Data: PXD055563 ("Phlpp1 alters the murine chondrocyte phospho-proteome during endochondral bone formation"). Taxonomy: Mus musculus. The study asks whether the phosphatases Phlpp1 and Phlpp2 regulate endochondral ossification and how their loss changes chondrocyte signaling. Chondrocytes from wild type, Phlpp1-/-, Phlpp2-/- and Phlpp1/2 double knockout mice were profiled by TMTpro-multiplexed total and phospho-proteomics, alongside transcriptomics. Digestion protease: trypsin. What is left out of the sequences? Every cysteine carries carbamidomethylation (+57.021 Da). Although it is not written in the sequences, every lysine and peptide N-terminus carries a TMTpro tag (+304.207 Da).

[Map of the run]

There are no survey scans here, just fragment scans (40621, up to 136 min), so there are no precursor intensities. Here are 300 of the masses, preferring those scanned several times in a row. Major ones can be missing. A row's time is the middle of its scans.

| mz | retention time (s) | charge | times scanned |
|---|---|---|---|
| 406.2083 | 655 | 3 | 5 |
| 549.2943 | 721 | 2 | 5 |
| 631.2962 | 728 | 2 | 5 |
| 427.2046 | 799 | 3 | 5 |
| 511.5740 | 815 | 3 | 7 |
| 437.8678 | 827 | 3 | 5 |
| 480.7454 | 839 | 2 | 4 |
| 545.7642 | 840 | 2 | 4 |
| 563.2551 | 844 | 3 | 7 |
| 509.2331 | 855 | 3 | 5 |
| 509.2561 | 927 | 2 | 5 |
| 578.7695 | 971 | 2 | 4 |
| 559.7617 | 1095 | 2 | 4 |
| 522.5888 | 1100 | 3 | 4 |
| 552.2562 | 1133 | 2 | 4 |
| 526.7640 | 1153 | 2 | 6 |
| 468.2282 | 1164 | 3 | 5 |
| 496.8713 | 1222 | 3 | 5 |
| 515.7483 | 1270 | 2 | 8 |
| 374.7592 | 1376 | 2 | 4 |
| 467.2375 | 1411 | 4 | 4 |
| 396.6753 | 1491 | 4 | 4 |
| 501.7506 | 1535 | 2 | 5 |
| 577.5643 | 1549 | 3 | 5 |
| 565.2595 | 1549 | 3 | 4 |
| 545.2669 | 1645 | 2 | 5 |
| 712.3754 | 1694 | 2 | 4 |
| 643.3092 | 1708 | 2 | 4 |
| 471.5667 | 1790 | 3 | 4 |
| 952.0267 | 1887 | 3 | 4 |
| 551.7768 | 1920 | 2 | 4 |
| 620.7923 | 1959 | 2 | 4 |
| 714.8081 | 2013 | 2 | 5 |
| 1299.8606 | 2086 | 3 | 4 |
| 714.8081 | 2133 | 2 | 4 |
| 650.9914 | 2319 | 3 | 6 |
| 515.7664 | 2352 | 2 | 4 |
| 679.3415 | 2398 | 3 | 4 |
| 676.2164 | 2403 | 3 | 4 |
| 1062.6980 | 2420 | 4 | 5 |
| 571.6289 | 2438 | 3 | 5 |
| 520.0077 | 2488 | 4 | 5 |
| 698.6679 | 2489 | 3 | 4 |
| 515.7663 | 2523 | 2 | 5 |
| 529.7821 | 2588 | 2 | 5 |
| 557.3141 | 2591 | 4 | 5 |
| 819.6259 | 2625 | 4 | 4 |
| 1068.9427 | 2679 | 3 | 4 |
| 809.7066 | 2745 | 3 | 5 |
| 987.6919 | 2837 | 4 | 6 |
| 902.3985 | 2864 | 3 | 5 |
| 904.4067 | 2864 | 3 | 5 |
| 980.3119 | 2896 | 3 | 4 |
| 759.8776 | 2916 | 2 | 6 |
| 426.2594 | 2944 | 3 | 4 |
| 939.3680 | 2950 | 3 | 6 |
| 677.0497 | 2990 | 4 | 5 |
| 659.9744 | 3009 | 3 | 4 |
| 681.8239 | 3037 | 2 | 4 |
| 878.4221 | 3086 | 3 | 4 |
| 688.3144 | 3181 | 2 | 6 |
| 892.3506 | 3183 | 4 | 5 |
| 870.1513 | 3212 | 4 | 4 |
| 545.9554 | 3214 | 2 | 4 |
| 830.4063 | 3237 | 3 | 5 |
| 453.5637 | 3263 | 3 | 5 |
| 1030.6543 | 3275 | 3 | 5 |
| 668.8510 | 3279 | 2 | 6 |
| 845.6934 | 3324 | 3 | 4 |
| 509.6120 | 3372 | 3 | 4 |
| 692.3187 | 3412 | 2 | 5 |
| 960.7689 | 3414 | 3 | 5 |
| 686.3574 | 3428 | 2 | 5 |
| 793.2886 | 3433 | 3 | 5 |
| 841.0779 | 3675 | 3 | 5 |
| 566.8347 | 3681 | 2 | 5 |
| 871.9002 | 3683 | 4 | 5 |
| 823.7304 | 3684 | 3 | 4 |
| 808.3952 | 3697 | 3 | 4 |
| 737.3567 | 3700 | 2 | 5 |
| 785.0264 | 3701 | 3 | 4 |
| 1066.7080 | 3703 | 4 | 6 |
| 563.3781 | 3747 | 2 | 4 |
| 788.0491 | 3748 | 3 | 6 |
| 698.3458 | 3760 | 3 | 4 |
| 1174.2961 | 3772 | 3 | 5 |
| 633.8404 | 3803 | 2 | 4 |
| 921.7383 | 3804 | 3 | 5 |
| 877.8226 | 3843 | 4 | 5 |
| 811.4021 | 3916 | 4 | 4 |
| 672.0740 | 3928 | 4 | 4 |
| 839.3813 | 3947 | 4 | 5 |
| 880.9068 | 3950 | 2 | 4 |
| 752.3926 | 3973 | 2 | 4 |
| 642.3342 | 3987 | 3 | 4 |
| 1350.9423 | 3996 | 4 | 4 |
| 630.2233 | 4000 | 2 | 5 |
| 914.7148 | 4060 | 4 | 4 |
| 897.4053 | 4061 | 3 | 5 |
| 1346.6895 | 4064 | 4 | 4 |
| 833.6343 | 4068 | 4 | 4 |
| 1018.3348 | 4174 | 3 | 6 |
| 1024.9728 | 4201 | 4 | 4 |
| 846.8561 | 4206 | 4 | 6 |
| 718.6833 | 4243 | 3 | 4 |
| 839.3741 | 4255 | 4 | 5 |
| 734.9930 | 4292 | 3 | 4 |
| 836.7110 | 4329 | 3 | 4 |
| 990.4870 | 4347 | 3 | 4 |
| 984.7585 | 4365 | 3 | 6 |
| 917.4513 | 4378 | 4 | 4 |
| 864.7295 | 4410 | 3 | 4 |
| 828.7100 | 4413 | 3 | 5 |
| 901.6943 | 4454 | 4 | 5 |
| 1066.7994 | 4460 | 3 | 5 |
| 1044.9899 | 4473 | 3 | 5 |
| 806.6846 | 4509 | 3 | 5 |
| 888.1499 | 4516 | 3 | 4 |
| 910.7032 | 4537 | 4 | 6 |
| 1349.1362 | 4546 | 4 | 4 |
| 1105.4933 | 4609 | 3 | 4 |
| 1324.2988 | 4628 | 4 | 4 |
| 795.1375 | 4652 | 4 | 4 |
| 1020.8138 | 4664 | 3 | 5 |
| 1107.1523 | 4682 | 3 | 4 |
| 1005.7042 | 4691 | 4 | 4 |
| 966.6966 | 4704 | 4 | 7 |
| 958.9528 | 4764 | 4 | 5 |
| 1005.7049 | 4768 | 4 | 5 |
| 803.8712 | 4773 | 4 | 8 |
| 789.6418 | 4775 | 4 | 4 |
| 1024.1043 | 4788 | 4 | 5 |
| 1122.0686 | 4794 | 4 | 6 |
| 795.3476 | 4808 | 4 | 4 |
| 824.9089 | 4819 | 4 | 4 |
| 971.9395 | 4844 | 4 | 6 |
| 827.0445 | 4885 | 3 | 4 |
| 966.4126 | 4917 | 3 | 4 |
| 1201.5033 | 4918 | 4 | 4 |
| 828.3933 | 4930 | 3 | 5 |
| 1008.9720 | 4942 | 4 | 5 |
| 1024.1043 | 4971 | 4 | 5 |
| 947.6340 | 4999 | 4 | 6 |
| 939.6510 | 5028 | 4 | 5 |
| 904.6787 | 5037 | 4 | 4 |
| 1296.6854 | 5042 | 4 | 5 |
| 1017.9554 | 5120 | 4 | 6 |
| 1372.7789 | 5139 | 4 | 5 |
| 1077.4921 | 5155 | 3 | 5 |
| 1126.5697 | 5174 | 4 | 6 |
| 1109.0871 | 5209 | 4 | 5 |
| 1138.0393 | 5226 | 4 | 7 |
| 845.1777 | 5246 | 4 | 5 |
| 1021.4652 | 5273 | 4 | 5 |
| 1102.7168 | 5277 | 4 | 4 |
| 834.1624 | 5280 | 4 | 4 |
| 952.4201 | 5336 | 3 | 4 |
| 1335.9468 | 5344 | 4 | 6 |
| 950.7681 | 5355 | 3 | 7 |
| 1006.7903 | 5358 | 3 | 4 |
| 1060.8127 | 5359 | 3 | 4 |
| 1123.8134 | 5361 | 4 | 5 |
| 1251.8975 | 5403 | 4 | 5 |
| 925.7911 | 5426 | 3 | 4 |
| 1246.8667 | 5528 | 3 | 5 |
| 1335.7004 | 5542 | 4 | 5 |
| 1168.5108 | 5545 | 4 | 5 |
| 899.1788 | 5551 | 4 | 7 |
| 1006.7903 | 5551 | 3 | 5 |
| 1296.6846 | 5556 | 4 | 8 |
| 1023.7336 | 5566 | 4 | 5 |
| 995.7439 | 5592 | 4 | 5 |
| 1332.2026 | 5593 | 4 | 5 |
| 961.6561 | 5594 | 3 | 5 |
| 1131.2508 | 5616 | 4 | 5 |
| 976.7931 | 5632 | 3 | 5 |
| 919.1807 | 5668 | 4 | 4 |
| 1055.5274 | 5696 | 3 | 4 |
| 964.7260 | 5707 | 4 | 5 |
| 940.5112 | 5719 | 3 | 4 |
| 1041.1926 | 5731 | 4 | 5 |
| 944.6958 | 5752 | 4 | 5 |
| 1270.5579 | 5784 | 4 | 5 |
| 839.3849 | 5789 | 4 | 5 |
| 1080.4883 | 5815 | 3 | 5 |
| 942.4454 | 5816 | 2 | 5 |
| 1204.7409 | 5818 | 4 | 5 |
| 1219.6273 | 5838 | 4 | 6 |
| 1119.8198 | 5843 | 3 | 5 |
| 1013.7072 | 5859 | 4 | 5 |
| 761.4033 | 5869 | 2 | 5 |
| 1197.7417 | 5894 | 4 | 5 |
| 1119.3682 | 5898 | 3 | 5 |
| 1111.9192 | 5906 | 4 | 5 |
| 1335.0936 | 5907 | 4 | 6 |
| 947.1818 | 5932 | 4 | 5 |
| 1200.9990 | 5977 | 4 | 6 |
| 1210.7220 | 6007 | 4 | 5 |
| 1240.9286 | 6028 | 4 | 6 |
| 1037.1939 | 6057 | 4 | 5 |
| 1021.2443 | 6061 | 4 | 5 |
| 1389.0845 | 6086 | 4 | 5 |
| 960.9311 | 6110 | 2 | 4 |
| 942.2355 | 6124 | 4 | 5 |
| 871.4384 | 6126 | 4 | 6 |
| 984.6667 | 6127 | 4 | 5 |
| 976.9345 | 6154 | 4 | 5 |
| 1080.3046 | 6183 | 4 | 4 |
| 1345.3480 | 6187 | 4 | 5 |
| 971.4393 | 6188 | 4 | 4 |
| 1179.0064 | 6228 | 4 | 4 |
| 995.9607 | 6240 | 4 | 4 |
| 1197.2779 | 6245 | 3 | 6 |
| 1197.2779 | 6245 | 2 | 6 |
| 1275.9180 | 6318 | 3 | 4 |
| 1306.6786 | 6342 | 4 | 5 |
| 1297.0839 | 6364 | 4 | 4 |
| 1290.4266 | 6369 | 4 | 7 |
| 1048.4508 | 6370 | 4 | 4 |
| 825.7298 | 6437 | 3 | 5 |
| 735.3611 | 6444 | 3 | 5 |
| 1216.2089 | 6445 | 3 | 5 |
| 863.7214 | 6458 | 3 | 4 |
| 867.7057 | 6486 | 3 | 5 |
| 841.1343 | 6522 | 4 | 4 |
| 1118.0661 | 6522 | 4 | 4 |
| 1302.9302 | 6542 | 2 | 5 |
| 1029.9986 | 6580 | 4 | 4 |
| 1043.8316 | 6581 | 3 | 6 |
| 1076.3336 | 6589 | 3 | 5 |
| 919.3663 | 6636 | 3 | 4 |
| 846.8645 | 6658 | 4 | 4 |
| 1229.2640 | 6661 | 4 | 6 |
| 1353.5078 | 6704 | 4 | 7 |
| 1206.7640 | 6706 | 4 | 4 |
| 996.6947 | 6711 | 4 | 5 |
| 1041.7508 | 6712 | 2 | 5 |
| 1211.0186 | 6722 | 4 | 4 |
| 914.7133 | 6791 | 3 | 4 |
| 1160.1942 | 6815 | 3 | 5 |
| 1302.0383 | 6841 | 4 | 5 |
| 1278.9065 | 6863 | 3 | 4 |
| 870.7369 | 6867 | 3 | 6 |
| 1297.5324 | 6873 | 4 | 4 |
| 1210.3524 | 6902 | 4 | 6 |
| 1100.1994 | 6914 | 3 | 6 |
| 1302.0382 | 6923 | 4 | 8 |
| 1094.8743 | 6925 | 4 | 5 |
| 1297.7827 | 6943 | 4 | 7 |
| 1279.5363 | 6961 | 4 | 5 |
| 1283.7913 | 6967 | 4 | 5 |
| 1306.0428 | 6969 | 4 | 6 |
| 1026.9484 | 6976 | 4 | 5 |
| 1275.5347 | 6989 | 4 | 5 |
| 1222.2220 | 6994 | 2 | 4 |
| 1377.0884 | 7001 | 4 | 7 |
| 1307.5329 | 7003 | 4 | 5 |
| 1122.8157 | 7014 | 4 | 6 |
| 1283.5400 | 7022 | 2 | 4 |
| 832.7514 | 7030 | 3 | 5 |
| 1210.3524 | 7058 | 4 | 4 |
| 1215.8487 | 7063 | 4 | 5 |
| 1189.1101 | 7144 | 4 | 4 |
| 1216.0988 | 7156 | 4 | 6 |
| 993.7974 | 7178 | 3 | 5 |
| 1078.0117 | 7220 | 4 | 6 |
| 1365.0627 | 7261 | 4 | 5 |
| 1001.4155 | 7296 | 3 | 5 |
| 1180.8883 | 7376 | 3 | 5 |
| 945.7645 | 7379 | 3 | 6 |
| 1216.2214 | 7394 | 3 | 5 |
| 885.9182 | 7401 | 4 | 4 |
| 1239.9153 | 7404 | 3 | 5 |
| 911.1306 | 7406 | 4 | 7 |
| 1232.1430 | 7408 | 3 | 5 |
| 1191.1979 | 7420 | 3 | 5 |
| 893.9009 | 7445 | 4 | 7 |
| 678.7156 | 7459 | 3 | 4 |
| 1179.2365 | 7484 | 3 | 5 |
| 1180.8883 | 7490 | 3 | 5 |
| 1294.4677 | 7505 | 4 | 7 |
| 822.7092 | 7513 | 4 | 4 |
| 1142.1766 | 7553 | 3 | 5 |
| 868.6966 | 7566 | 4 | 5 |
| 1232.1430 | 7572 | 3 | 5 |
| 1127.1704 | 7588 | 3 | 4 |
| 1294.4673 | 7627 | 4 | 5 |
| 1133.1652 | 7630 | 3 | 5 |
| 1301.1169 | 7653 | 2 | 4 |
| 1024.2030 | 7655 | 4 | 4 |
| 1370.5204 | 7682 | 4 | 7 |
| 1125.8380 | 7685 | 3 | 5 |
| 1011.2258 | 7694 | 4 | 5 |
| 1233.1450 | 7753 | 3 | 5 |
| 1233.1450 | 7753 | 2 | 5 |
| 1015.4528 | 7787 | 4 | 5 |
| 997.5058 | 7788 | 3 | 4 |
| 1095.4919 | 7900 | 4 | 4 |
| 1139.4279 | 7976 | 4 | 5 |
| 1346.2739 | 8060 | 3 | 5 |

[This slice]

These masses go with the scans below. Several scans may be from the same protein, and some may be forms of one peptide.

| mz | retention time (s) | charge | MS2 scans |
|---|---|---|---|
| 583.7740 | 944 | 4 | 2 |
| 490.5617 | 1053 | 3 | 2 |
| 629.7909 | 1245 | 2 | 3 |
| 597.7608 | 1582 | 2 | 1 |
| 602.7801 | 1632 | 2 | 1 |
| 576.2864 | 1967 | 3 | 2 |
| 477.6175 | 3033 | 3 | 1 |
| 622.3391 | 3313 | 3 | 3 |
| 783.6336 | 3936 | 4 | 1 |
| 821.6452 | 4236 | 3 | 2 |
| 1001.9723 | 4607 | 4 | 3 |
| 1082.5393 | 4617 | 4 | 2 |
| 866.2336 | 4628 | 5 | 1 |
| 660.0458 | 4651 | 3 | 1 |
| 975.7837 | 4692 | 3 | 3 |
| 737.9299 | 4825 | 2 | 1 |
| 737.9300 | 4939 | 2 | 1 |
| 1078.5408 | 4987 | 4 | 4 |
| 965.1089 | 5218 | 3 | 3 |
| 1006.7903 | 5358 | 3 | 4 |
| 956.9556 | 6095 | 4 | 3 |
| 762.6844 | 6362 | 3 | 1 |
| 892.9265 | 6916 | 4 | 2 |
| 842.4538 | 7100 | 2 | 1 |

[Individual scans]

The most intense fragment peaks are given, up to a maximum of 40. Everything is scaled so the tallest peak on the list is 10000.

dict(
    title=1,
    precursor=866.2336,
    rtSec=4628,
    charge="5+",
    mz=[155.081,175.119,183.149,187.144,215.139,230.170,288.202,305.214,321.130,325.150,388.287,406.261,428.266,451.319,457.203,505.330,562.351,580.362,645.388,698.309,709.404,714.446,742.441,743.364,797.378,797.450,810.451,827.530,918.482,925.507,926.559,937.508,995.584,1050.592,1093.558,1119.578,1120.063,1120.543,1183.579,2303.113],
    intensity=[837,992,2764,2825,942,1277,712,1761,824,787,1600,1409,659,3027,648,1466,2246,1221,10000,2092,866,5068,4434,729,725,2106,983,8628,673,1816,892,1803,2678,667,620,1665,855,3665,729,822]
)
Best match: TVGT[+79.9663]PIASVPGSTNTGTVPGSEKDSDPM[+15.9949]ETEEK
Estimated confidence: 0.90
From: 26S proteasome non-ATPase regulatory subunit 1 (Psmd1, Q3TXS7)
Peak annotations: 305.214: intact tag, 406.261: b1, 451.319: y1, 457.203: internal-PGSTN, 505.330: b2, 562.351: b3, 580.362: y2, 645.388: b4-98, 709.404: y3, 742.441: b5-98, 743.364: b4, 810.451: y4, 918.482: internal-PGSEKD, 926.559: b7-98, 1093.558: b8-18, 1119.578: y7-64, 1183.579: y7, 2303.113: y15

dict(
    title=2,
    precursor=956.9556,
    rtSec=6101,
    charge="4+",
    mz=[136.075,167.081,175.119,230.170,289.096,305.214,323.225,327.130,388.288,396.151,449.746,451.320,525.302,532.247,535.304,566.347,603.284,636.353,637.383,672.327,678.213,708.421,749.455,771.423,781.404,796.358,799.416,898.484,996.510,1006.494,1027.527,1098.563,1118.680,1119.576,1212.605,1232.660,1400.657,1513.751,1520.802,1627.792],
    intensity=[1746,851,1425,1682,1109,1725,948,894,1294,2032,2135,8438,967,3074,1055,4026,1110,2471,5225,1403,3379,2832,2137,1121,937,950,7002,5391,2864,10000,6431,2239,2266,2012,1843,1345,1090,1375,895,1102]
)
Best match: TETYVEANMGLNPSS[+79.9663]PNDPVTNICQAADK
Estimated confidence: 0.75
Other candidates: TETYVEANMGLNPS[+79.9663]SPNDPVTNICQAADK (0.20)
From: Retinoic acid receptor RXR-alpha (Rxra, P28700)
Peak annotations, taking the likeliest candidate: 136.075: imm(Y), 289.096: internal-CQ, 305.214: intact tag, 327.130: internal-PND, 451.320: y1, 525.302: internal-PVTNI, 535.304: b2, 566.347: y2, 636.353: b3, 637.383: y3, 678.213: internal-PSS[+79.9663]PND, 708.421: y4, 771.423: a4, 781.404: b4-18, 799.416: b4, 898.484: b5, 996.510: y6, 1027.527: b6, 1098.563: b7, 1212.605: b8, 1400.657: b10, 1513.751: b11, 1520.802: y11, 1627.792: b12

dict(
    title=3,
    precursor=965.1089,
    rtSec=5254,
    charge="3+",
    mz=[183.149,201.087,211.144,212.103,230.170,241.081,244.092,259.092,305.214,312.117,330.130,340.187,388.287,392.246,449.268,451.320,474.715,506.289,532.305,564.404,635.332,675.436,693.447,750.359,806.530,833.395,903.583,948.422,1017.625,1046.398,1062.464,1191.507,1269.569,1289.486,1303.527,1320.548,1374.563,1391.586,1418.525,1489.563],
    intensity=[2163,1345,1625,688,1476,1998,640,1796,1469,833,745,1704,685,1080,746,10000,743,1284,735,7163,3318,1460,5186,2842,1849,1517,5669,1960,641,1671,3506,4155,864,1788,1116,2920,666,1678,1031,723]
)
Best match: SGGEDT[+79.9663]DNEEAEEENPLEIK
Estimated confidence: 0.99
From: Midasin (Mdn1, A2ANY6)
Peak annotations: 183.149: internal-PL-28, 201.087: internal-EA, 211.144: internal-PL, 212.103: internal-NP, 241.081: internal-EE-18, 244.092: internal-NE, 259.092: internal-EE, 305.214: intact tag, 312.117: internal-EEA-18, 330.130: internal-EEA, 340.187: internal-PLE, 392.246: b1, 449.268: b2, 451.320: y1, 506.289: b3, 564.404: y2, 635.332: b4, 675.436: y3-18, 693.447: y3, 750.359: b5, 806.530: y4, 833.395: b6-98, 903.583: y5, 948.422: b7-98, 1017.625: y6, 1046.398: b7, 1062.464: b8-98, 1191.507: b9-98, 1289.486: b9, 1320.548: b10-98, 1391.586: b11-98, 1418.525: b10, 1489.563: b11

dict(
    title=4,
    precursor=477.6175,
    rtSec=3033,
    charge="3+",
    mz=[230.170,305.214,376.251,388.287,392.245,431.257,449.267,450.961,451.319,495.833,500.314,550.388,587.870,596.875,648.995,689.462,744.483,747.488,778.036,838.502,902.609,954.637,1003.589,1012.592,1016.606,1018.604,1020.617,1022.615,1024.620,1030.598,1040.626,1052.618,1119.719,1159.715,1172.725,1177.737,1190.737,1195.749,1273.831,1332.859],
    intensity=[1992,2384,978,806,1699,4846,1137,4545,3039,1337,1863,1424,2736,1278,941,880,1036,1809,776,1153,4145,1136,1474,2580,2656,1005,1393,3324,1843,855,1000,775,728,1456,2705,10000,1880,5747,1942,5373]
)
Best match: GS[+79.9663]PVRVK
Estimated confidence: 0.75
From: Ubiquitin carboxyl-terminal hydrolase 39 (Usp39, Q3TIX9), if the peptide is right
Peak annotations: 305.214: intact tag, 392.245: b5-98^2, 431.257: b2-98, 451.319: y1, 550.388: y2, 689.462: y3-17, 902.609: y5

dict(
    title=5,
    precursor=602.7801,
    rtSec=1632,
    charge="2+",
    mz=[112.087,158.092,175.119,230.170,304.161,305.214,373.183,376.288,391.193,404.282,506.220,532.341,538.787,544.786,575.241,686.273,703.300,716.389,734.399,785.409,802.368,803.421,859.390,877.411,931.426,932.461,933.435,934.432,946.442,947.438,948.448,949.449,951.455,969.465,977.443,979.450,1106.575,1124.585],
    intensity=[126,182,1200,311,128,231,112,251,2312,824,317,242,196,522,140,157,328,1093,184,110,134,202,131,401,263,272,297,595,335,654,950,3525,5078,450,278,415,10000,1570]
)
Best match: VQS[+79.9663]DSER
Estimated confidence: 0.98
From: Centrosome-associated protein 350 (Cep350, E9Q309)
Peak annotations: 112.087: imm(R-17), 158.092: y1-17, 175.119: y1, 304.161: y2, 305.214: intact tag, 373.183: y3-18, 376.288: a1, 391.193: y3, 404.282: b1, 506.220: y4, 532.341: b2, 575.241: y5-98, 703.300: y6-98, 716.389: b4-98, 803.421: b5-98, 932.461: b6-98

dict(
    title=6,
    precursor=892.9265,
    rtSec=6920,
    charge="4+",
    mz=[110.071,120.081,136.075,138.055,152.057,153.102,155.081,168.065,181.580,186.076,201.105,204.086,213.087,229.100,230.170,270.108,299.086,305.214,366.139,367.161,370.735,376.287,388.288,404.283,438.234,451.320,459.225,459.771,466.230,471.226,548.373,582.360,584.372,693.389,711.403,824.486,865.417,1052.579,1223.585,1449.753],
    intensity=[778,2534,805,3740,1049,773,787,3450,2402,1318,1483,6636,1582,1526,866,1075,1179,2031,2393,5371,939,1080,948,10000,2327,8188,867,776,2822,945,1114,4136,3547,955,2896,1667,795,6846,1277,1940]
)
Best match: VPT[+79.9663]PS[+79.9663]SVTSAETSSQQPGPDVPMLEMK
Estimated confidence: 0.20
Other candidates: VPT[+79.9663]PSS[+79.9663]VTSAETSSQQPGPDVPMLEMK (0.20); VPT[+79.9663]PSSVTS[+79.9663]AETSSQQPGPDVPMLEMK (0.10); VPT[+79.9663]PSSVTSAETS[+79.9663]SQQPGPDVPMLEMK (0.10)
From: Histone lysine acetyltransferase CREBBP (Crebbp, P45481), if the peptide is right
Peak annotations, taking the likeliest candidate: 155.081: internal-PG, 201.105: internal-PM-28, 213.087: internal-PD, 229.100: internal-PM, 270.108: internal-GPD, 305.214: intact tag, 367.161: internal-PGPD, 376.287: a1, 404.283: b1, 451.320: y1, 466.230: internal-PGPDV, 471.226: internal-PMLE, 582.360: y2, 584.372: b3-98, 693.389: y3-18, 711.403: y3, 824.486: y4, 1052.579: y6

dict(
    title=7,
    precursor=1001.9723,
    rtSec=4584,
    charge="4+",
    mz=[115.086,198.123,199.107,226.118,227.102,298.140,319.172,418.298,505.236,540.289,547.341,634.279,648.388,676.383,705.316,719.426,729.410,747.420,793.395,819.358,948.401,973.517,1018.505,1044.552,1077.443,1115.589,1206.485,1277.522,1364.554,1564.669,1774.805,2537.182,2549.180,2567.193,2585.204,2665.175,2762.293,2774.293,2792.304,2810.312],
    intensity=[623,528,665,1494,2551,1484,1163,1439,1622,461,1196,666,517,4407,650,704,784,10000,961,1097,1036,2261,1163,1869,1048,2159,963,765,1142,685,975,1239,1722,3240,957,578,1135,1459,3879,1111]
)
Best match: IEEAPEAAPQPSQARPSS[+79.9663]PISLSAEEENAEGEGSR
Estimated confidence: 0.70
Other candidates: IEEAPEAAPQPS[+79.9663]QARPSSPISLSAEEENAEGEGSR (0.15); IEEAPEAAPQPSQARPS[+79.9663]SPISLSAEEENAEGEGSR (0.15)
From: SWI/SNF-related matrix-associated actin-dependent regulator of chromatin subfamily A containing DEAD/H box 1 (Smarcad1, Q04692)
Peak annotations, taking the likeliest candidate: 198.123: internal-PQ-28, 199.107: internal-PE-28, 226.118: internal-PQ, 227.102: internal-PE, 298.140: internal-EAP, 319.172: y3, 418.298: b1, 505.236: y5, 540.289: internal-PSQAR, 547.341: b2, 634.279: y6, 648.388: a3, 676.383: b3, 705.316: y7, 719.426: a4, 729.410: b4-18, 747.420: b4, 819.358: y8, 948.401: y9, 973.517: b6, 1044.552: b7, 1077.443: y10, 1115.589: b8, 1206.485: y11, 1277.522: y12, 1364.554: y13, 1564.669: y15, 1774.805: y17, 2567.193: y25-98, 2665.175: y25, 2792.304: y27-98

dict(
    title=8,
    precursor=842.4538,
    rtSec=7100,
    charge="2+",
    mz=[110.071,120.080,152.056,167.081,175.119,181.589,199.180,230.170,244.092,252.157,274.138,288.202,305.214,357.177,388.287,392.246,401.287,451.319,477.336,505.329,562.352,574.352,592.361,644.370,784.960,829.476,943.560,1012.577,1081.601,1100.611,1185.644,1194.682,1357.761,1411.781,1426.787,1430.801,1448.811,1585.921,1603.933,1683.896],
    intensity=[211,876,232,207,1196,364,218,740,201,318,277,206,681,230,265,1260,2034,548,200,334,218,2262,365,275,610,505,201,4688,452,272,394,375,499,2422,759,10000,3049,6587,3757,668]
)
Best match: SIS[+79.9663]PSALQDLLR
Estimated confidence: 0.95
From: Histone lysine acetyltransferase CREBBP (Crebbp, P45481)
Peak annotations: 175.119: y1, 288.202: y2, 305.214: intact tag, 357.177: internal-LQD, 392.246: b1, 401.287: y3, 477.336: a2, 505.329: b2, 574.352: b3-98, 644.370: y5, 829.476: b6-98, 1012.577: y9, 1081.601: y10-98, 1185.644: b9-98, 1194.682: y11-98, 1683.896: precursor

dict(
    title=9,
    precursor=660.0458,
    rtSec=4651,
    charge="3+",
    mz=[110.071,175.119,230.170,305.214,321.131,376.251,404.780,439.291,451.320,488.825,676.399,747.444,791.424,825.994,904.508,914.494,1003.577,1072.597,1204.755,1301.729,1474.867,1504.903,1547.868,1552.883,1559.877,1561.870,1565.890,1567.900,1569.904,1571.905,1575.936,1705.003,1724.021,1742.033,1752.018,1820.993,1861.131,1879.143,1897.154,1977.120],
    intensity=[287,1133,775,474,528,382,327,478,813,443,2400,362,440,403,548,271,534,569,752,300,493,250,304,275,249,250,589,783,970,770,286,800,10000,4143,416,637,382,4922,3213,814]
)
Best match: AKS[+79.9663]VIDTSTIVR
Estimated confidence: 0.99
From: Striatin (Strn, O55106)
Peak annotations: 175.119: y1, 305.214: intact tag, 376.251: b1, 404.780: b2^2, 439.291: b3-98^2, 488.825: b4-98^2, 676.399: y6, 747.444: b9-98^2, 791.424: y7, 904.508: y8, 1003.577: y9, 1072.597: y10-98, 1204.755: b6-98, 1504.903: y11-98

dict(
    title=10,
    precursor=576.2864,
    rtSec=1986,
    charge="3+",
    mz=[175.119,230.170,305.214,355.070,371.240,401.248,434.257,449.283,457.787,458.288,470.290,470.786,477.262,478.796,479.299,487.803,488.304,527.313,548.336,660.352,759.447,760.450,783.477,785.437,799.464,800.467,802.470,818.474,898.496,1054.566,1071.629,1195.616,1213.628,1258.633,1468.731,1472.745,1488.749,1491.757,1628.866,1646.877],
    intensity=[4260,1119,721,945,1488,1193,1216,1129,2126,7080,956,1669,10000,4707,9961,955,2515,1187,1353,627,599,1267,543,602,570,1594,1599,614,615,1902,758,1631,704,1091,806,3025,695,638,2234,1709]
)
Best match: EPEAASSRGS[+79.9663]PVR
Estimated confidence: 0.55
Other candidates: EPEAAS[+79.9663]SRGSPVR (0.15); EPEAASS[+79.9663]RGSPVR (0.15)
From: Ubiquitin carboxyl-terminal hydrolase 39 (Usp39, Q3TIX9)
Peak annotations, taking the likeliest candidate: 175.119: y1, 305.214: intact tag, 371.240: y3, 434.257: b1, 660.352: b3, 898.496: y9-98, 1195.616: y12-98, 1258.633: b10-98

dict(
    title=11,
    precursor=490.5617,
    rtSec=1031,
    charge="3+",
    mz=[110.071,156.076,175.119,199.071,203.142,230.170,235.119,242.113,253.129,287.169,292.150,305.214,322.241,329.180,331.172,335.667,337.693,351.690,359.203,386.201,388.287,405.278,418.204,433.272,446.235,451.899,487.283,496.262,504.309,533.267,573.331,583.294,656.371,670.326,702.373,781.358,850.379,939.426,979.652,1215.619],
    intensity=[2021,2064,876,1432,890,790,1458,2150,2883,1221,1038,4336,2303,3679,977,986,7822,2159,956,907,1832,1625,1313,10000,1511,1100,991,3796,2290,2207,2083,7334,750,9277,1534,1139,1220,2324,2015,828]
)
Best match: QAS[+79.9663]ESSSRPH
Estimated confidence: 0.99
From: Uridine-cytidine kinase 2 (Uck2, Q99PM9)
Peak annotations: 110.071: imm(H), 156.076: y1, 235.119: y2-18, 253.129: y2, 292.150: y5^2, 305.214: intact tag, 331.172: internal-SSR, 335.667: y6^2, 405.278: a1, 418.204: internal-SSSR, 433.272: b1, 487.283: b2-17, 496.262: y4, 504.309: b2, 573.331: b3-98, 583.294: y5, 670.326: y6, 702.373: b4-98, 781.358: y7-18, 939.426: y9-98

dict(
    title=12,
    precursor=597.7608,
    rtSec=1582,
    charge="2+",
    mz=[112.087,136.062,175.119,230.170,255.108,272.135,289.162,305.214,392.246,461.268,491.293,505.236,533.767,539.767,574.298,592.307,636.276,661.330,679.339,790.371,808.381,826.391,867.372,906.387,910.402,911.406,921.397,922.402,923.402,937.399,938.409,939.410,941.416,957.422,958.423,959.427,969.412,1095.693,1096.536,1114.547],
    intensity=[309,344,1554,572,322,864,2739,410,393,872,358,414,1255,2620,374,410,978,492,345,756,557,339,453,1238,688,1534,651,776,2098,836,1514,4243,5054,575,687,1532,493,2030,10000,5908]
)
Best match: SS[+79.9663]MSENR
Estimated confidence: 0.95
Other candidates: S[+79.9663]SMSENR (0.05)
From: IQ motif and Sec7 domain 1 (Iqsec1, E9PUA3)
Peak annotations, taking the likeliest candidate: 112.087: imm(R-17), 175.119: y1, 272.135: y2-17, 289.162: y2, 305.214: intact tag, 392.246: b1, 461.268: b2-98, 505.236: y4, 592.307: b3-98, 636.276: y5, 679.339: b4-98, 808.381: b5-98

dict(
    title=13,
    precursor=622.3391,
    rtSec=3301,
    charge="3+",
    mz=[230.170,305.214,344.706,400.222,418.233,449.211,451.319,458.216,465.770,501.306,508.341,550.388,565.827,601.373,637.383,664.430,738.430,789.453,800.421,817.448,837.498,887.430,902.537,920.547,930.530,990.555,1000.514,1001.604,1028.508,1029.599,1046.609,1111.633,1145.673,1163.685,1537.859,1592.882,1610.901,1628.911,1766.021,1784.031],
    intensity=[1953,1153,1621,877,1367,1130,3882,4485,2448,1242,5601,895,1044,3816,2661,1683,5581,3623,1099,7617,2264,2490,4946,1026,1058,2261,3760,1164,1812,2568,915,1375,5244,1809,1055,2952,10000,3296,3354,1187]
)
Best match: RASS[+79.9663]EIVTEGK
Estimated confidence: 0.55
Other candidates: RAS[+79.9663]SEIVTEGK (0.40)
From: Sentrin-specific protease 7 (Senp7, Q8BUH8)
Peak annotations, taking the likeliest candidate: 305.214: intact tag, 344.706: b4-98^2, 449.211: b5-18^2, 451.319: y1, 458.216: b5^2, 465.770: b6-98^2, 508.341: y2, 565.827: b8-98^2, 601.373: b3-18, 637.383: y3, 738.430: y4, 817.448: b5-98, 837.498: y5, 930.530: b6-98, 1000.514: a6, 1028.508: b6, 1029.599: b7-98

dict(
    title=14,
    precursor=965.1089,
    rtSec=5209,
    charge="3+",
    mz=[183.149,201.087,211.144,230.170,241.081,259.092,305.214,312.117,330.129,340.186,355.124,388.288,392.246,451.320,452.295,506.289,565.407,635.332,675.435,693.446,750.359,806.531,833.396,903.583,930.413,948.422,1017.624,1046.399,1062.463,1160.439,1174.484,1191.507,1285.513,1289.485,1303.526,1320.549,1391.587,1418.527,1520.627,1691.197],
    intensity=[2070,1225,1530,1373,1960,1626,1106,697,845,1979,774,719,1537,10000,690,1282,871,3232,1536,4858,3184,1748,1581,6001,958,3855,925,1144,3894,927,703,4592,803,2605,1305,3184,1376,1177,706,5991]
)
The same precursor as scan 3. The peaks in common include that scan's b7, b9, b10, y1, y3, y4, y5 and y6.
Best match: SGGEDT[+79.9663]DNEEAEEENPLEIK
Estimated confidence: 0.99
From: Midasin (Mdn1, A2ANY6)
Peak annotations: 183.149: internal-PL-28, 201.087: internal-EA, 211.144: internal-PL, 241.081: internal-EE-18, 259.092: internal-EE, 305.214: intact tag, 312.117: internal-EEA-18, 330.129: internal-EEA, 340.186: internal-PLE, 392.246: b1, 451.320: y1, 452.295: y5^2, 506.289: b3, 635.332: b4, 675.435: y3-18, 693.446: y3, 750.359: b5, 806.531: y4, 833.396: b6-98, 903.583: y5, 948.422: b7-98, 1017.624: y6, 1046.399: b7, 1062.463: b8-98, 1160.439: b8, 1191.507: b9-98, 1289.485: b9, 1320.549: b10-98, 1391.587: b11-98, 1418.527: b10, 1520.627: b12-98

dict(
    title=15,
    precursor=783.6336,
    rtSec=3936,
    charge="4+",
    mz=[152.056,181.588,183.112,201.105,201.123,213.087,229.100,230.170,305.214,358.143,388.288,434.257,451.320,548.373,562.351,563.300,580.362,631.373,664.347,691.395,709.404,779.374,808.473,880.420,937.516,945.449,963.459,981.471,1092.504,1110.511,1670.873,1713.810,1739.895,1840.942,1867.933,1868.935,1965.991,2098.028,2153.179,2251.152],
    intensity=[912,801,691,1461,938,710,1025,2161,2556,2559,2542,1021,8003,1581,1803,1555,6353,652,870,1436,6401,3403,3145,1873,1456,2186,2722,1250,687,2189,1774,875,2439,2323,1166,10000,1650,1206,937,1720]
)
Best match: EETDTTEQKS[+79.9663]EPMEVEEK
Estimated confidence: 0.99
From: Histone lysine acetyltransferase CREBBP (Crebbp, P45481)
Peak annotations: 201.105: internal-PM-28, 229.100: internal-PM, 305.214: intact tag, 358.143: internal-EPM, 434.257: b1, 451.320: y1, 562.351: y2-18, 563.300: b2, 580.362: y2, 664.347: b3, 691.395: y3-18, 709.404: y3, 779.374: b4, 808.473: y4, 880.420: b5, 937.516: y5, 963.459: b6-18, 981.471: b6, 1092.504: b7-18, 1110.511: b7, 1670.873: b9, 1739.895: b10-98, 1868.935: b11-98, 1965.991: b12-98

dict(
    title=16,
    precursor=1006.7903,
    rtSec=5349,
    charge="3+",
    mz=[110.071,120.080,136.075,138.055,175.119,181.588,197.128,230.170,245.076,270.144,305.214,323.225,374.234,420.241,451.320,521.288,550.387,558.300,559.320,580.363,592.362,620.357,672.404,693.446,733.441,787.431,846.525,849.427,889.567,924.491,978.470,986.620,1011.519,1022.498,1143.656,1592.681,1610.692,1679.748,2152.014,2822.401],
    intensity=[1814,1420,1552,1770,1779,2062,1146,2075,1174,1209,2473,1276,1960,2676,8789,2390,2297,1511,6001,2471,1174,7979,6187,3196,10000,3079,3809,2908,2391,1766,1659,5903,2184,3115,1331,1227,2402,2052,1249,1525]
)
Best match: DTVIIVS[+79.9663]EPS[+79.9663]EDEESHDLPSVTR
Estimated confidence: 0.95
From: SWI/SNF-related matrix-associated actin-dependent regulator of chromatin subfamily A containing DEAD/H box 1 (Smarcad1, Q04692)
Peak annotations: 110.071: imm(H), 175.119: y1, 245.076: internal-ED, 305.214: intact tag, 420.241: b1, 521.288: b2, 559.320: y5, 592.362: a3, 620.357: b3, 672.404: y6, 733.441: b4, 787.431: y7, 846.525: b5, 924.491: y8, 1011.519: y9, 1143.656: b8-98, 1679.748: y15-98

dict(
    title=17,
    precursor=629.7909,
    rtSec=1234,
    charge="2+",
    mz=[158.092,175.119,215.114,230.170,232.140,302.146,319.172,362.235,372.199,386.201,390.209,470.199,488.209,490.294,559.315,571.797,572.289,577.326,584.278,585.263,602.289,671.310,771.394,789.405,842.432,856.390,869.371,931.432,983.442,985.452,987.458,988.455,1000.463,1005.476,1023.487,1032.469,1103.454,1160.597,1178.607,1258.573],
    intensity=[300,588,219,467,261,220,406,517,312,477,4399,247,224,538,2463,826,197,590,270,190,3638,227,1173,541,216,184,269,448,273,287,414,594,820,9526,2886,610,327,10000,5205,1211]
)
Best match: GQS[+79.9663]PDASGR
Estimated confidence: 0.99
From: Filaggrin (Flg, P11088), a common contaminant
Peak annotations: 158.092: y1-17, 175.119: y1, 215.114: y2-17, 232.140: y2, 302.146: y3-17, 319.172: y3, 362.235: b1, 372.199: y4-18, 390.209: y4, 488.209: y5-17, 490.294: b2, 559.315: b3-98, 584.278: y6-18, 585.263: y6-17, 602.289: y6, 671.310: y7-98, 771.394: b5-98, 842.432: b6-98, 869.371: b5, 1258.573: precursor

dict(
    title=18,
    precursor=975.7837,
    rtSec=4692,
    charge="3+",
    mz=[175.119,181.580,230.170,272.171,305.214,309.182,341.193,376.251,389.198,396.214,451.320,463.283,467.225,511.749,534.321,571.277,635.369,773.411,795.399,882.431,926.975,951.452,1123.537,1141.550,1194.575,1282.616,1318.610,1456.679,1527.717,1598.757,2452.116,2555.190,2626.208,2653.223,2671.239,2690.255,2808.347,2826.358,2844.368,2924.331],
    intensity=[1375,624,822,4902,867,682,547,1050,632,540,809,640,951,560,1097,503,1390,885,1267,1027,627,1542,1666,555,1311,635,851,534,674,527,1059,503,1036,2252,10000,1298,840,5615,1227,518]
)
Best match: ASATCSSATAAASSGLEEWTSRS[+79.9663]PR
Estimated confidence: 0.85
From: OTU domain-containing protein 5 (Otud5, Q3U2S4)
Peak annotations: 175.119: y1, 272.171: y2, 305.214: intact tag, 341.193: y3-98, 376.251: b1, 463.283: b2, 534.321: b3, 635.369: b4, 795.399: b5, 882.431: b6, 951.452: b7-18, 1123.537: b9-18, 1141.550: b9, 1194.575: b10-18, 2452.116: y24-98

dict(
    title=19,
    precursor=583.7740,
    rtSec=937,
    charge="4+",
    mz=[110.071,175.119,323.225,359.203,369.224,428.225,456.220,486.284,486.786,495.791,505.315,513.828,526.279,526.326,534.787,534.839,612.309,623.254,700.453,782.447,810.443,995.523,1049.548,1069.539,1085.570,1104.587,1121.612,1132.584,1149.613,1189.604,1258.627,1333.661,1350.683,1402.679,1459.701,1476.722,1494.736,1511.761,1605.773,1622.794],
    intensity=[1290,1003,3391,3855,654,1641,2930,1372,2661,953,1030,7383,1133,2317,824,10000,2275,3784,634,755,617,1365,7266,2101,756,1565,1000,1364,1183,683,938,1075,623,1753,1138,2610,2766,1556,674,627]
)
Best match: QSLGHGQHGSGSGQSPS[+79.9663]PSR
Estimated confidence: 0.90
From: Hornerin (HRNR, Q86YZ3, Homo sapiens), a common contaminant
Peak annotations: 110.071: imm(H), 175.119: y1, 359.203: y3, 428.225: y4-98, 612.309: y6-98, 623.254: y5, 810.443: b5-17, 995.523: b7-17, 1121.612: a8, 1132.584: b8-17, 1149.613: b8, 1189.604: b9-17, 1333.661: b11-17, 1350.683: b11, 1476.722: b13-18, 1494.736: b13, 1605.773: b14-17, 1622.794: b14

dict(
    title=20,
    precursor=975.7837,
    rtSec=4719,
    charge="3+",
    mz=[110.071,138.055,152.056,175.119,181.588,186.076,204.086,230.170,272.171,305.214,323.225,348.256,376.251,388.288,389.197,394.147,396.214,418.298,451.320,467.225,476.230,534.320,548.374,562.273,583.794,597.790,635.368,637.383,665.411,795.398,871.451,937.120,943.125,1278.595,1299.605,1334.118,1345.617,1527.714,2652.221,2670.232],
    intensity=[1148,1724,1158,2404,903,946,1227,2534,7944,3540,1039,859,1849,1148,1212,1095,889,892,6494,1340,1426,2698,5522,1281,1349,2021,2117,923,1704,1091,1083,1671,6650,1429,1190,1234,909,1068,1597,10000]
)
Best match: ASATCS[+79.9663]SATAAASSGLEEWTSRSPR
Estimated confidence: 0.40
Other candidates: ASATCSS[+79.9663]ATAAASSGLEEWTSRSPR (0.30); ASATCSSATAAASSGLEEWTSRS[+79.9663]PR (0.15)
From: OTU domain-containing protein 5 (Otud5, Q3U2S4)
Peak annotations, taking the likeliest candidate: 175.119: y1, 272.171: y2, 305.214: intact tag, 348.256: a1, 376.251: b1, 534.320: b3, 635.368: b4, 795.398: b5, 871.451: y7-18, 943.125: precursor-98^3, 1278.595: b23-98^2

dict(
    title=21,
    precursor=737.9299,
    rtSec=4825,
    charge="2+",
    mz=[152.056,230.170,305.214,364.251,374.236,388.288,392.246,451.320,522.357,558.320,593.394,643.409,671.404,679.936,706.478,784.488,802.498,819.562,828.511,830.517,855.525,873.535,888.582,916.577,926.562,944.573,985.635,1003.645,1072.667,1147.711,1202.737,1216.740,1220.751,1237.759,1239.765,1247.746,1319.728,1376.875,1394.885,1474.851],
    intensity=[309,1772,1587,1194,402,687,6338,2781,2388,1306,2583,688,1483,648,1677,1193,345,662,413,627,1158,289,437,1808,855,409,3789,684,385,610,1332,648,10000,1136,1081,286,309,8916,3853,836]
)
Best match: SPS[+79.9663]ILAAK
Estimated confidence: 0.98
From: Zinc finger protein 385B (Znf385b, Q8BXJ8)
Peak annotations: 305.214: intact tag, 364.251: a1, 392.246: b1, 451.320: y1, 522.357: y2, 558.320: b3-98, 593.394: y3, 671.404: b4-98, 706.478: y4, 784.488: b5-98, 819.562: y5, 855.525: b6-98, 888.582: y6-98, 926.562: b7-98, 985.635: y7-98, 1474.851: precursor

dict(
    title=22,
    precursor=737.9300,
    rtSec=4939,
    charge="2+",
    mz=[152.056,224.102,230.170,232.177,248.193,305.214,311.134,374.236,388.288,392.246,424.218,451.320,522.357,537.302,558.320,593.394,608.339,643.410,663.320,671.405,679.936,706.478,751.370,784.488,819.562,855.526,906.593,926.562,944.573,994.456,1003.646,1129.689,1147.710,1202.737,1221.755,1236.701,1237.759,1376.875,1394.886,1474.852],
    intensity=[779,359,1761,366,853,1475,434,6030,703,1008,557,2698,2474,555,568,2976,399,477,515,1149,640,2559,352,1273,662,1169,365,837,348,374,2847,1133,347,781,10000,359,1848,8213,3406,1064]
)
Same precursor as scan 21, but 2 min later. A modification may sit on another residue here, which would move the fragments between the two sites. Shared peaks include scan 21's y1, y2, y3, y4 and y5.
Best match: S[+79.9663]PSILAAK
Estimated confidence: 0.99
From: Zinc finger protein 385B (Znf385b, Q8BXJ8)
Peak annotations: 305.214: intact tag, 451.320: y1, 522.357: y2, 558.320: b3-98, 593.394: y3, 671.405: b4-98, 706.478: y4, 751.370: b4-18, 784.488: b5-98, 819.562: y5, 855.526: b6-98, 906.593: y6, 926.562: b7-98, 1003.646: y7, 1474.852: precursor

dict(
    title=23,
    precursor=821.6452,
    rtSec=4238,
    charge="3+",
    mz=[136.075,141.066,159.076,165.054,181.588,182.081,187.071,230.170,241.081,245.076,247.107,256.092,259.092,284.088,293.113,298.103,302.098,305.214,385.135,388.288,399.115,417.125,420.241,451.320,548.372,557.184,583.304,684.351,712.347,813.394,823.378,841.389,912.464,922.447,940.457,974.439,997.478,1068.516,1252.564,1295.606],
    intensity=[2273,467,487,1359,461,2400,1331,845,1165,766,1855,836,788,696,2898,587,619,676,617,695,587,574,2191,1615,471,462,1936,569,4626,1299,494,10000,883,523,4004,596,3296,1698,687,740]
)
Best match: DYEEVGADS[+79.9663]AEGDDEGEEY
Estimated confidence: 0.99
From: Tubulin alpha-1C chain (Tuba1c, P68373)
Peak annotations: 136.075: imm(Y), 159.076: internal-AD-28, 182.081: y1, 187.071: internal-AD, 241.081: internal-EE-18, 245.076: internal-DE, 259.092: internal-EE, 284.088: internal-EGD-18, 293.113: y2-18, 302.098: internal-EGD, 305.214: intact tag, 417.125: internal-EGDD, 420.241: b1, 583.304: b2, 684.351: a3, 712.347: b3, 813.394: a4, 823.378: b4-18, 841.389: b4, 912.464: a5, 922.447: b5-18, 940.457: b5, 997.478: b6, 1068.516: b7, 1252.564: b9-98

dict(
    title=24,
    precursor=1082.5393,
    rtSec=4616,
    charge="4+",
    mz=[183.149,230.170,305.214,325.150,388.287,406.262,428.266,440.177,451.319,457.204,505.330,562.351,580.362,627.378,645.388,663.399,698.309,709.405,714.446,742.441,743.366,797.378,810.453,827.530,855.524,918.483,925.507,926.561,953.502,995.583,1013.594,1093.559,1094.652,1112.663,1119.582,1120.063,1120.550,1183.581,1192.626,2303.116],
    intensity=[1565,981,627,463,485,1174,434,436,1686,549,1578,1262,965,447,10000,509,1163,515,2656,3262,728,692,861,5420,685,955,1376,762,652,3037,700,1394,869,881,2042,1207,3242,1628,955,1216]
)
Same neutral mass as scan 1, at another charge and at about the same time. Recurring here: that scan's b3, b4, y1, y2, y3, y4, y7 and y15.
Best match: TVGT[+79.9663]PIASVPGSTNTGTVPGSEKDSDPM[+15.9949]ETEEK
Estimated confidence: 0.90
From: 26S proteasome non-ATPase regulatory subunit 1 (Psmd1, Q3TXS7)
Peak annotations: 305.214: intact tag, 406.262: b1, 451.319: y1, 457.204: internal-PGSTN, 505.330: b2, 562.351: b3, 580.362: y2, 645.388: b4-98, 709.405: y3, 742.441: b5-98, 743.366: b4, 810.453: y4, 855.524: b6-98, 918.483: internal-PGSEKD, 925.507: a6, 926.561: b7-98, 953.502: b6, 1013.594: b8-98, 1093.559: b8-18, 1112.663: b9-98, 1119.582: y7-64, 1183.581: y7, 1192.626: b9-18, 2303.116: y15

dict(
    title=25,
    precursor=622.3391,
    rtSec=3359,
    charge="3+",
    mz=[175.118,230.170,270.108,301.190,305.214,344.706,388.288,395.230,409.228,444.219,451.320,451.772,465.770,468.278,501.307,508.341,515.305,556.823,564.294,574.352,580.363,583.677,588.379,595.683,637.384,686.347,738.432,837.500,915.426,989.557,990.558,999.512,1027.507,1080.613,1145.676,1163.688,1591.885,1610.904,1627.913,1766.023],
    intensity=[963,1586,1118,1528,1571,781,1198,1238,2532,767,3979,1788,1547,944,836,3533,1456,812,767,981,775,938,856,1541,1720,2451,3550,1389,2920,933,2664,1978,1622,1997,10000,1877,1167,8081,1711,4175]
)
Best match: RAS[+79.9663]SEIVTEGK
Estimated confidence: 0.95
From: Sentrin-specific protease 7 (Senp7, Q8BUH8)
Peak annotations: 301.190: b3-98^2, 305.214: intact tag, 344.706: b4-98^2, 409.228: b5-98^2, 451.320: y1, 465.770: b6-98^2, 508.341: y2, 515.305: b7-98^2, 564.294: b7^2, 637.384: y3, 738.432: y4, 837.500: y5, 915.426: b5

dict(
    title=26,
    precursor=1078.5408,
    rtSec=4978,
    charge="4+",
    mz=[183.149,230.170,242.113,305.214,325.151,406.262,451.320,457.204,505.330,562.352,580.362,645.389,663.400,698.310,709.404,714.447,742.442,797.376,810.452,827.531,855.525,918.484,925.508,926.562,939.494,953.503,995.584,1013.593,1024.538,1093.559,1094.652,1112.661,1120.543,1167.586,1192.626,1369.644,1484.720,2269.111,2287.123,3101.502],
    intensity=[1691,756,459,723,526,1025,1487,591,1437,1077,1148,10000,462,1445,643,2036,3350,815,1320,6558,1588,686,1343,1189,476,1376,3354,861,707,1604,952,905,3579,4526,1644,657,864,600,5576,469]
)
Relative to scan 24, the neutral mass is about 15.99 Da lighter. Recurring here: scan 24's b1, b2, b3, b6, y1, y2, y3 and y4. Shifted by that mass: that scan's y7 to 1167.586, y15 to 2287.123.
Best match: TVGT[+79.9663]PIASVPGSTNTGTVPGSEKDSDPMETEEK
Estimated confidence: 0.99
From: 26S proteasome non-ATPase regulatory subunit 1 (Psmd1, Q3TXS7)
Peak annotations: 242.113: internal-PGS, 305.214: intact tag, 406.262: b1, 451.320: y1, 457.204: internal-PGSTN, 505.330: b2, 562.352: b3, 580.362: y2, 645.389: b4-98, 709.404: y3, 742.442: b5-98, 810.452: y4, 855.525: b6-98, 918.484: internal-PGSEKD, 925.508: a6, 926.562: b7-98, 939.494: y5, 953.503: b6, 1013.593: b8-98, 1024.538: b7, 1093.559: b8-18, 1112.661: b9-98, 1167.586: y7, 1192.626: b9-18, 1369.644: y9, 2269.111: y15-18, 2287.123: y15, 3101.502: y24

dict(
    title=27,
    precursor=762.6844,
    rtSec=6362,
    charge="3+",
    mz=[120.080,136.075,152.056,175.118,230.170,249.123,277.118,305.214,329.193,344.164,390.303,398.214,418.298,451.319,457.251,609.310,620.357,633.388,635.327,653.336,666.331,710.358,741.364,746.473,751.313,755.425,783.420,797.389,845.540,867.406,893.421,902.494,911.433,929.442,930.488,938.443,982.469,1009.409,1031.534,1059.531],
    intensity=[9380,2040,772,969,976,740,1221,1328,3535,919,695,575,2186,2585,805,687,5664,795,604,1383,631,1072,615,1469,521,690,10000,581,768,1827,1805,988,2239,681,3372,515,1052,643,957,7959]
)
Best match: ISDYFEFAGGSGPGTS[+79.9663]PGR
Estimated confidence: 0.98
From: Isoform 2 of Serine/threonine-protein kinase tousled-like 2 (Tlk2, O55047-2)
Peak annotations: 120.080: imm(F), 136.075: imm(Y), 175.118: y1, 249.123: internal-FE-28, 277.118: internal-FE, 305.214: intact tag, 329.193: y3, 390.303: a1, 398.214: y4-98, 418.298: b1, 620.357: b3, 653.336: y7-98, 710.358: y8-98, 751.313: y7, 755.425: a4, 783.420: b4, 797.389: y9-98, 902.494: a5, 911.433: y11-98, 930.488: b5, 982.469: y12-98, 1009.409: y11, 1031.534: a6, 1059.531: b6

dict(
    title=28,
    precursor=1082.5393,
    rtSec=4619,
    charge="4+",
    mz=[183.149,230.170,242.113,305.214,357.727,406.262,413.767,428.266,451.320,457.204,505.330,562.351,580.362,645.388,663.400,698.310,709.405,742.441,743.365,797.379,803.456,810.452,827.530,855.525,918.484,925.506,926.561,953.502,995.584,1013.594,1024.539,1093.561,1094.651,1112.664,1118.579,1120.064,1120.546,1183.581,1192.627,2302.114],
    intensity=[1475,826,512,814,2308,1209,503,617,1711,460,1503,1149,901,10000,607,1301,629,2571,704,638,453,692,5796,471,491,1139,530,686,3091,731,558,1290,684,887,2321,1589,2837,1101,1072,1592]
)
The same precursor as scan 24 and at about the same time. The peaks in common include scan 24's b3, b4, b6, y1, y2, y3, y4 and y7.
Best match: TVGT[+79.9663]PIASVPGSTNTGTVPGSEKDSDPM[+15.9949]ETEEK
Estimated confidence: 0.90
From: 26S proteasome non-ATPase regulatory subunit 1 (Psmd1, Q3TXS7)
Peak annotations: 242.113: internal-PGS, 305.214: intact tag, 406.262: b1, 451.320: y1, 457.204: internal-PGSTN, 505.330: b2, 562.351: b3, 580.362: y2, 645.388: b4-98, 709.405: y3, 742.441: b5-98, 743.365: b4, 803.456: internal-PGSEK, 810.452: y4, 855.525: b6-98, 918.484: internal-PGSEKD, 925.506: a6, 926.561: b7-98, 953.502: b6, 1013.594: b8-98, 1024.539: b7, 1093.561: b8-18, 1112.664: b9-98, 1183.581: y7, 1192.627: b9-18

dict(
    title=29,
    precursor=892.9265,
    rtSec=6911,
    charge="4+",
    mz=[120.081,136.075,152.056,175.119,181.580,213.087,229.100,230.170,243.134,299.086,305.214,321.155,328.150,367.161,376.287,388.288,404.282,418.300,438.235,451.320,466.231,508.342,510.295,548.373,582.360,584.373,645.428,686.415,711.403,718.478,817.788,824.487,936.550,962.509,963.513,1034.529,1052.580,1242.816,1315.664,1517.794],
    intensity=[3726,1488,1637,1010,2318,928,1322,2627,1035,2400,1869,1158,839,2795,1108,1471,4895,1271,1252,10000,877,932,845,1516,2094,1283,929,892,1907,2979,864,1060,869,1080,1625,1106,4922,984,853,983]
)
Best match: VPT[+79.9663]PS[+79.9663]SVTSAETSSQQPGPDVPMLEMK
Estimated confidence: 0.30
Other candidates: VPT[+79.9663]PSS[+79.9663]VTSAETSSQQPGPDVPMLEMK (0.25); VPT[+79.9663]PSSVTS[+79.9663]AETSSQQPGPDVPMLEMK (0.05); VPT[+79.9663]PSSVTSAETS[+79.9663]SQQPGPDVPMLEMK (0.05)
From: Histone lysine acetyltransferase CREBBP (Crebbp, P45481), if the peptide is right
Peak annotations, taking the likeliest candidate: 305.214: intact tag, 367.161: internal-PGPD, 376.287: a1, 404.282: b1, 451.320: y1, 466.231: internal-PGPDV, 582.360: y2, 584.373: b3-98, 711.403: y3, 824.487: y4, 1034.529: b7-98, 1052.580: y6, 1517.794: y11

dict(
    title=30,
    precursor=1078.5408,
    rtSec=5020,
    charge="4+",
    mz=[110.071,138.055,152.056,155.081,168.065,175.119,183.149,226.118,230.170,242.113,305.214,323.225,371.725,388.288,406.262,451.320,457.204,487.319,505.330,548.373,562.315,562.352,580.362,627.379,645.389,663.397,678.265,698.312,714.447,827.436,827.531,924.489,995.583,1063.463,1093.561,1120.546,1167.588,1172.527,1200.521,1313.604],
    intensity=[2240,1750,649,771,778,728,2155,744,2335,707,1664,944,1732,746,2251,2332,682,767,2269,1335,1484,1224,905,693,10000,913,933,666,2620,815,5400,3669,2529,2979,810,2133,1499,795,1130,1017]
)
Same precursor as scan 26. Shared peaks include scan 26's b1, b2, b3, y1, y2 and y7.
Best match: TVGT[+79.9663]PIASVPGSTNTGTVPGSEKDSDPMETEEK
Estimated confidence: 0.50
Other candidates: TVGTPIAS[+79.9663]VPGSTNTGTVPGSEKDSDPMETEEK (0.05)
From: 26S proteasome non-ATPase regulatory subunit 1 (Psmd1, Q3TXS7), if the peptide is right
Peak annotations, taking the likeliest candidate: 242.113: internal-PGS, 305.214: intact tag, 406.262: b1, 451.320: y1, 457.204: internal-PGSTN, 487.319: b2-18, 505.330: b2, 562.352: b3, 580.362: y2, 645.389: b4-98, 1093.561: b8-18, 1167.588: y7

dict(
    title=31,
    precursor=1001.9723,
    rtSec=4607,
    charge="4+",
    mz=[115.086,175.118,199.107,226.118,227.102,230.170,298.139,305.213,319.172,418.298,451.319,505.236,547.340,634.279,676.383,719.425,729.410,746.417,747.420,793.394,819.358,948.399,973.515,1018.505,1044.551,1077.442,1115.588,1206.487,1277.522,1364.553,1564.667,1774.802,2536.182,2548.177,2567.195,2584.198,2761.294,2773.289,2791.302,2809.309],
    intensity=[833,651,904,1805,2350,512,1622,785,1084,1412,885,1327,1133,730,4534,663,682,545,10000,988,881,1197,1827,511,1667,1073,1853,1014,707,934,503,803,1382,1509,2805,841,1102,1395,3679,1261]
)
Best match: IEEAPEAAPQPSQARPSS[+79.9663]PISLSAEEENAEGEGSR
Estimated confidence: 0.65
Other candidates: IEEAPEAAPQPS[+79.9663]QARPSSPISLSAEEENAEGEGSR (0.20); IEEAPEAAPQPSQARPS[+79.9663]SPISLSAEEENAEGEGSR (0.15)
From: SWI/SNF-related matrix-associated actin-dependent regulator of chromatin subfamily A containing DEAD/H box 1 (Smarcad1, Q04692)
Peak annotations, taking the likeliest candidate: 175.118: y1, 199.107: internal-PE-28, 226.118: internal-PQ, 227.102: internal-PE, 298.139: internal-EAP, 305.213: intact tag, 319.172: y3, 418.298: b1, 505.236: y5, 547.340: b2, 634.279: y6, 676.383: b3, 719.425: a4, 729.410: b4-18, 747.420: b4, 819.358: y8, 948.399: y9, 973.515: b6, 1044.551: b7, 1077.442: y10, 1115.588: b8, 1206.487: y11, 1277.522: y12, 1364.553: y13, 1564.667: y15, 1774.802: y17, 2567.195: y25-98

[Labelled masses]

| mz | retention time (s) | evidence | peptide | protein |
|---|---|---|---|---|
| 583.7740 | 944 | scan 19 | QSLGHGQHGSGSGQSPS[+79.9663]PSR | HRNR of Homo sapiens, a contaminant |
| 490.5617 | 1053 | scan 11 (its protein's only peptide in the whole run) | QAS[+79.9663]ESSSRPH | Uck2 (rests on one peptide) |
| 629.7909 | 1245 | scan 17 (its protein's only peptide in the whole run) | GQS[+79.9663]PDASGR | Flg, a contaminant (rests on one peptide) |
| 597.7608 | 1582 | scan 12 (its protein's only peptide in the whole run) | SS[+79.9663]MSENR (site uncertain) | Iqsec1 (rests on one peptide) |
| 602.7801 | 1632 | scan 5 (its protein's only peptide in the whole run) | VQS[+79.9663]DSER | Cep350 (rests on one peptide) |
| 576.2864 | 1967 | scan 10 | EPEAASSRGS[+79.9663]PVR (site uncertain) | Usp39 |
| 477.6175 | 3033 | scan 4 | GS[+79.9663]PVRVK (uncertain) | Usp39, if the peptide is right |
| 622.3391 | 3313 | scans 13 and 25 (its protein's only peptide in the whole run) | RAS[+79.9663]SEIVTEGK | Senp7 (rests on one peptide) |
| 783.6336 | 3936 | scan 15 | EETDTTEQKS[+79.9663]EPMEVEEK | Crebbp |
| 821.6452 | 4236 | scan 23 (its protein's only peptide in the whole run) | DYEEVGADS[+79.9663]AEGDDEGEEY | Tuba1c (rests on one peptide) |
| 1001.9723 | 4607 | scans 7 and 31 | IEEAPEAAPQPSQARPSS[+79.9663]PISLSAEEENAEGEGSR (site uncertain) | Smarcad1 |
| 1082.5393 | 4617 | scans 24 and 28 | TVGT[+79.9663]PIASVPGSTNTGTVPGSEKDSDPM[+15.9949]ETEEK | Psmd1 |
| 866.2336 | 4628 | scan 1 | TVGT[+79.9663]PIASVPGSTNTGTVPGSEKDSDPM[+15.9949]ETEEK | Psmd1 |
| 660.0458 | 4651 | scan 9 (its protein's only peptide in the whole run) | AKS[+79.9663]VIDTSTIVR | Strn (rests on one peptide) |
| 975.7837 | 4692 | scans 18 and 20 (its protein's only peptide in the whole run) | ASATCSSATAAASSGLEEWTSRS[+79.9663]PR | Otud5 (rests on one peptide) |
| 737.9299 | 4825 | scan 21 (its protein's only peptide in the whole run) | SPS[+79.9663]ILAAK | Znf385b (rests on one peptide) |
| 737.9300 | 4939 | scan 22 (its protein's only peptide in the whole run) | S[+79.9663]PSILAAK | Znf385b (rests on one peptide) |
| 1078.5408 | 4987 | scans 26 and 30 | TVGT[+79.9663]PIASVPGSTNTGTVPGSEKDSDPMETEEK | Psmd1 |
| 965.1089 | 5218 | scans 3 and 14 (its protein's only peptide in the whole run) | SGGEDT[+79.9663]DNEEAEEENPLEIK | Mdn1 (rests on one peptide) |
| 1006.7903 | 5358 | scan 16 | DTVIIVS[+79.9663]EPS[+79.9663]EDEESHDLPSVTR | Smarcad1 |
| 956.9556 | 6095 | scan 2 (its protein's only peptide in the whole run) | TETYVEANMGLNPSS[+79.9663]PNDPVTNICQAADK (site uncertain) | Rxra (rests on one peptide) |
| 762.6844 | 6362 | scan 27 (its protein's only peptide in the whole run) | ISDYFEFAGGSGPGTS[+79.9663]PGR | Tlk2 (rests on one peptide) |
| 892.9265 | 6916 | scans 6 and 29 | VPT[+79.9663]PS[+79.9663]SVTSAETSSQQPGPDVPMLEMK (only a guess) | Crebbp, if the peptide is right |
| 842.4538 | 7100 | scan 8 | SIS[+79.9663]PSALQDLLR | Crebbp |

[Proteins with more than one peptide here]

- Scans 7, 16 and 31: 2 peptides of SWI/SNF-related matrix-associated actin-dependent regulator of chromatin subfamily A containing DEAD/H box 1 (Smarcad1, Q04692). These scans cover residues 17-51 and 118-140 of its 1021 residues.
- Scans 8 and 15: 2 peptides of Histone lysine acetyltransferase CREBBP (Crebbp, P45481). These scans cover residues 1035-1052 and 2062-2073 of its 2441 residues. Scans 6 and 29 may belong here too.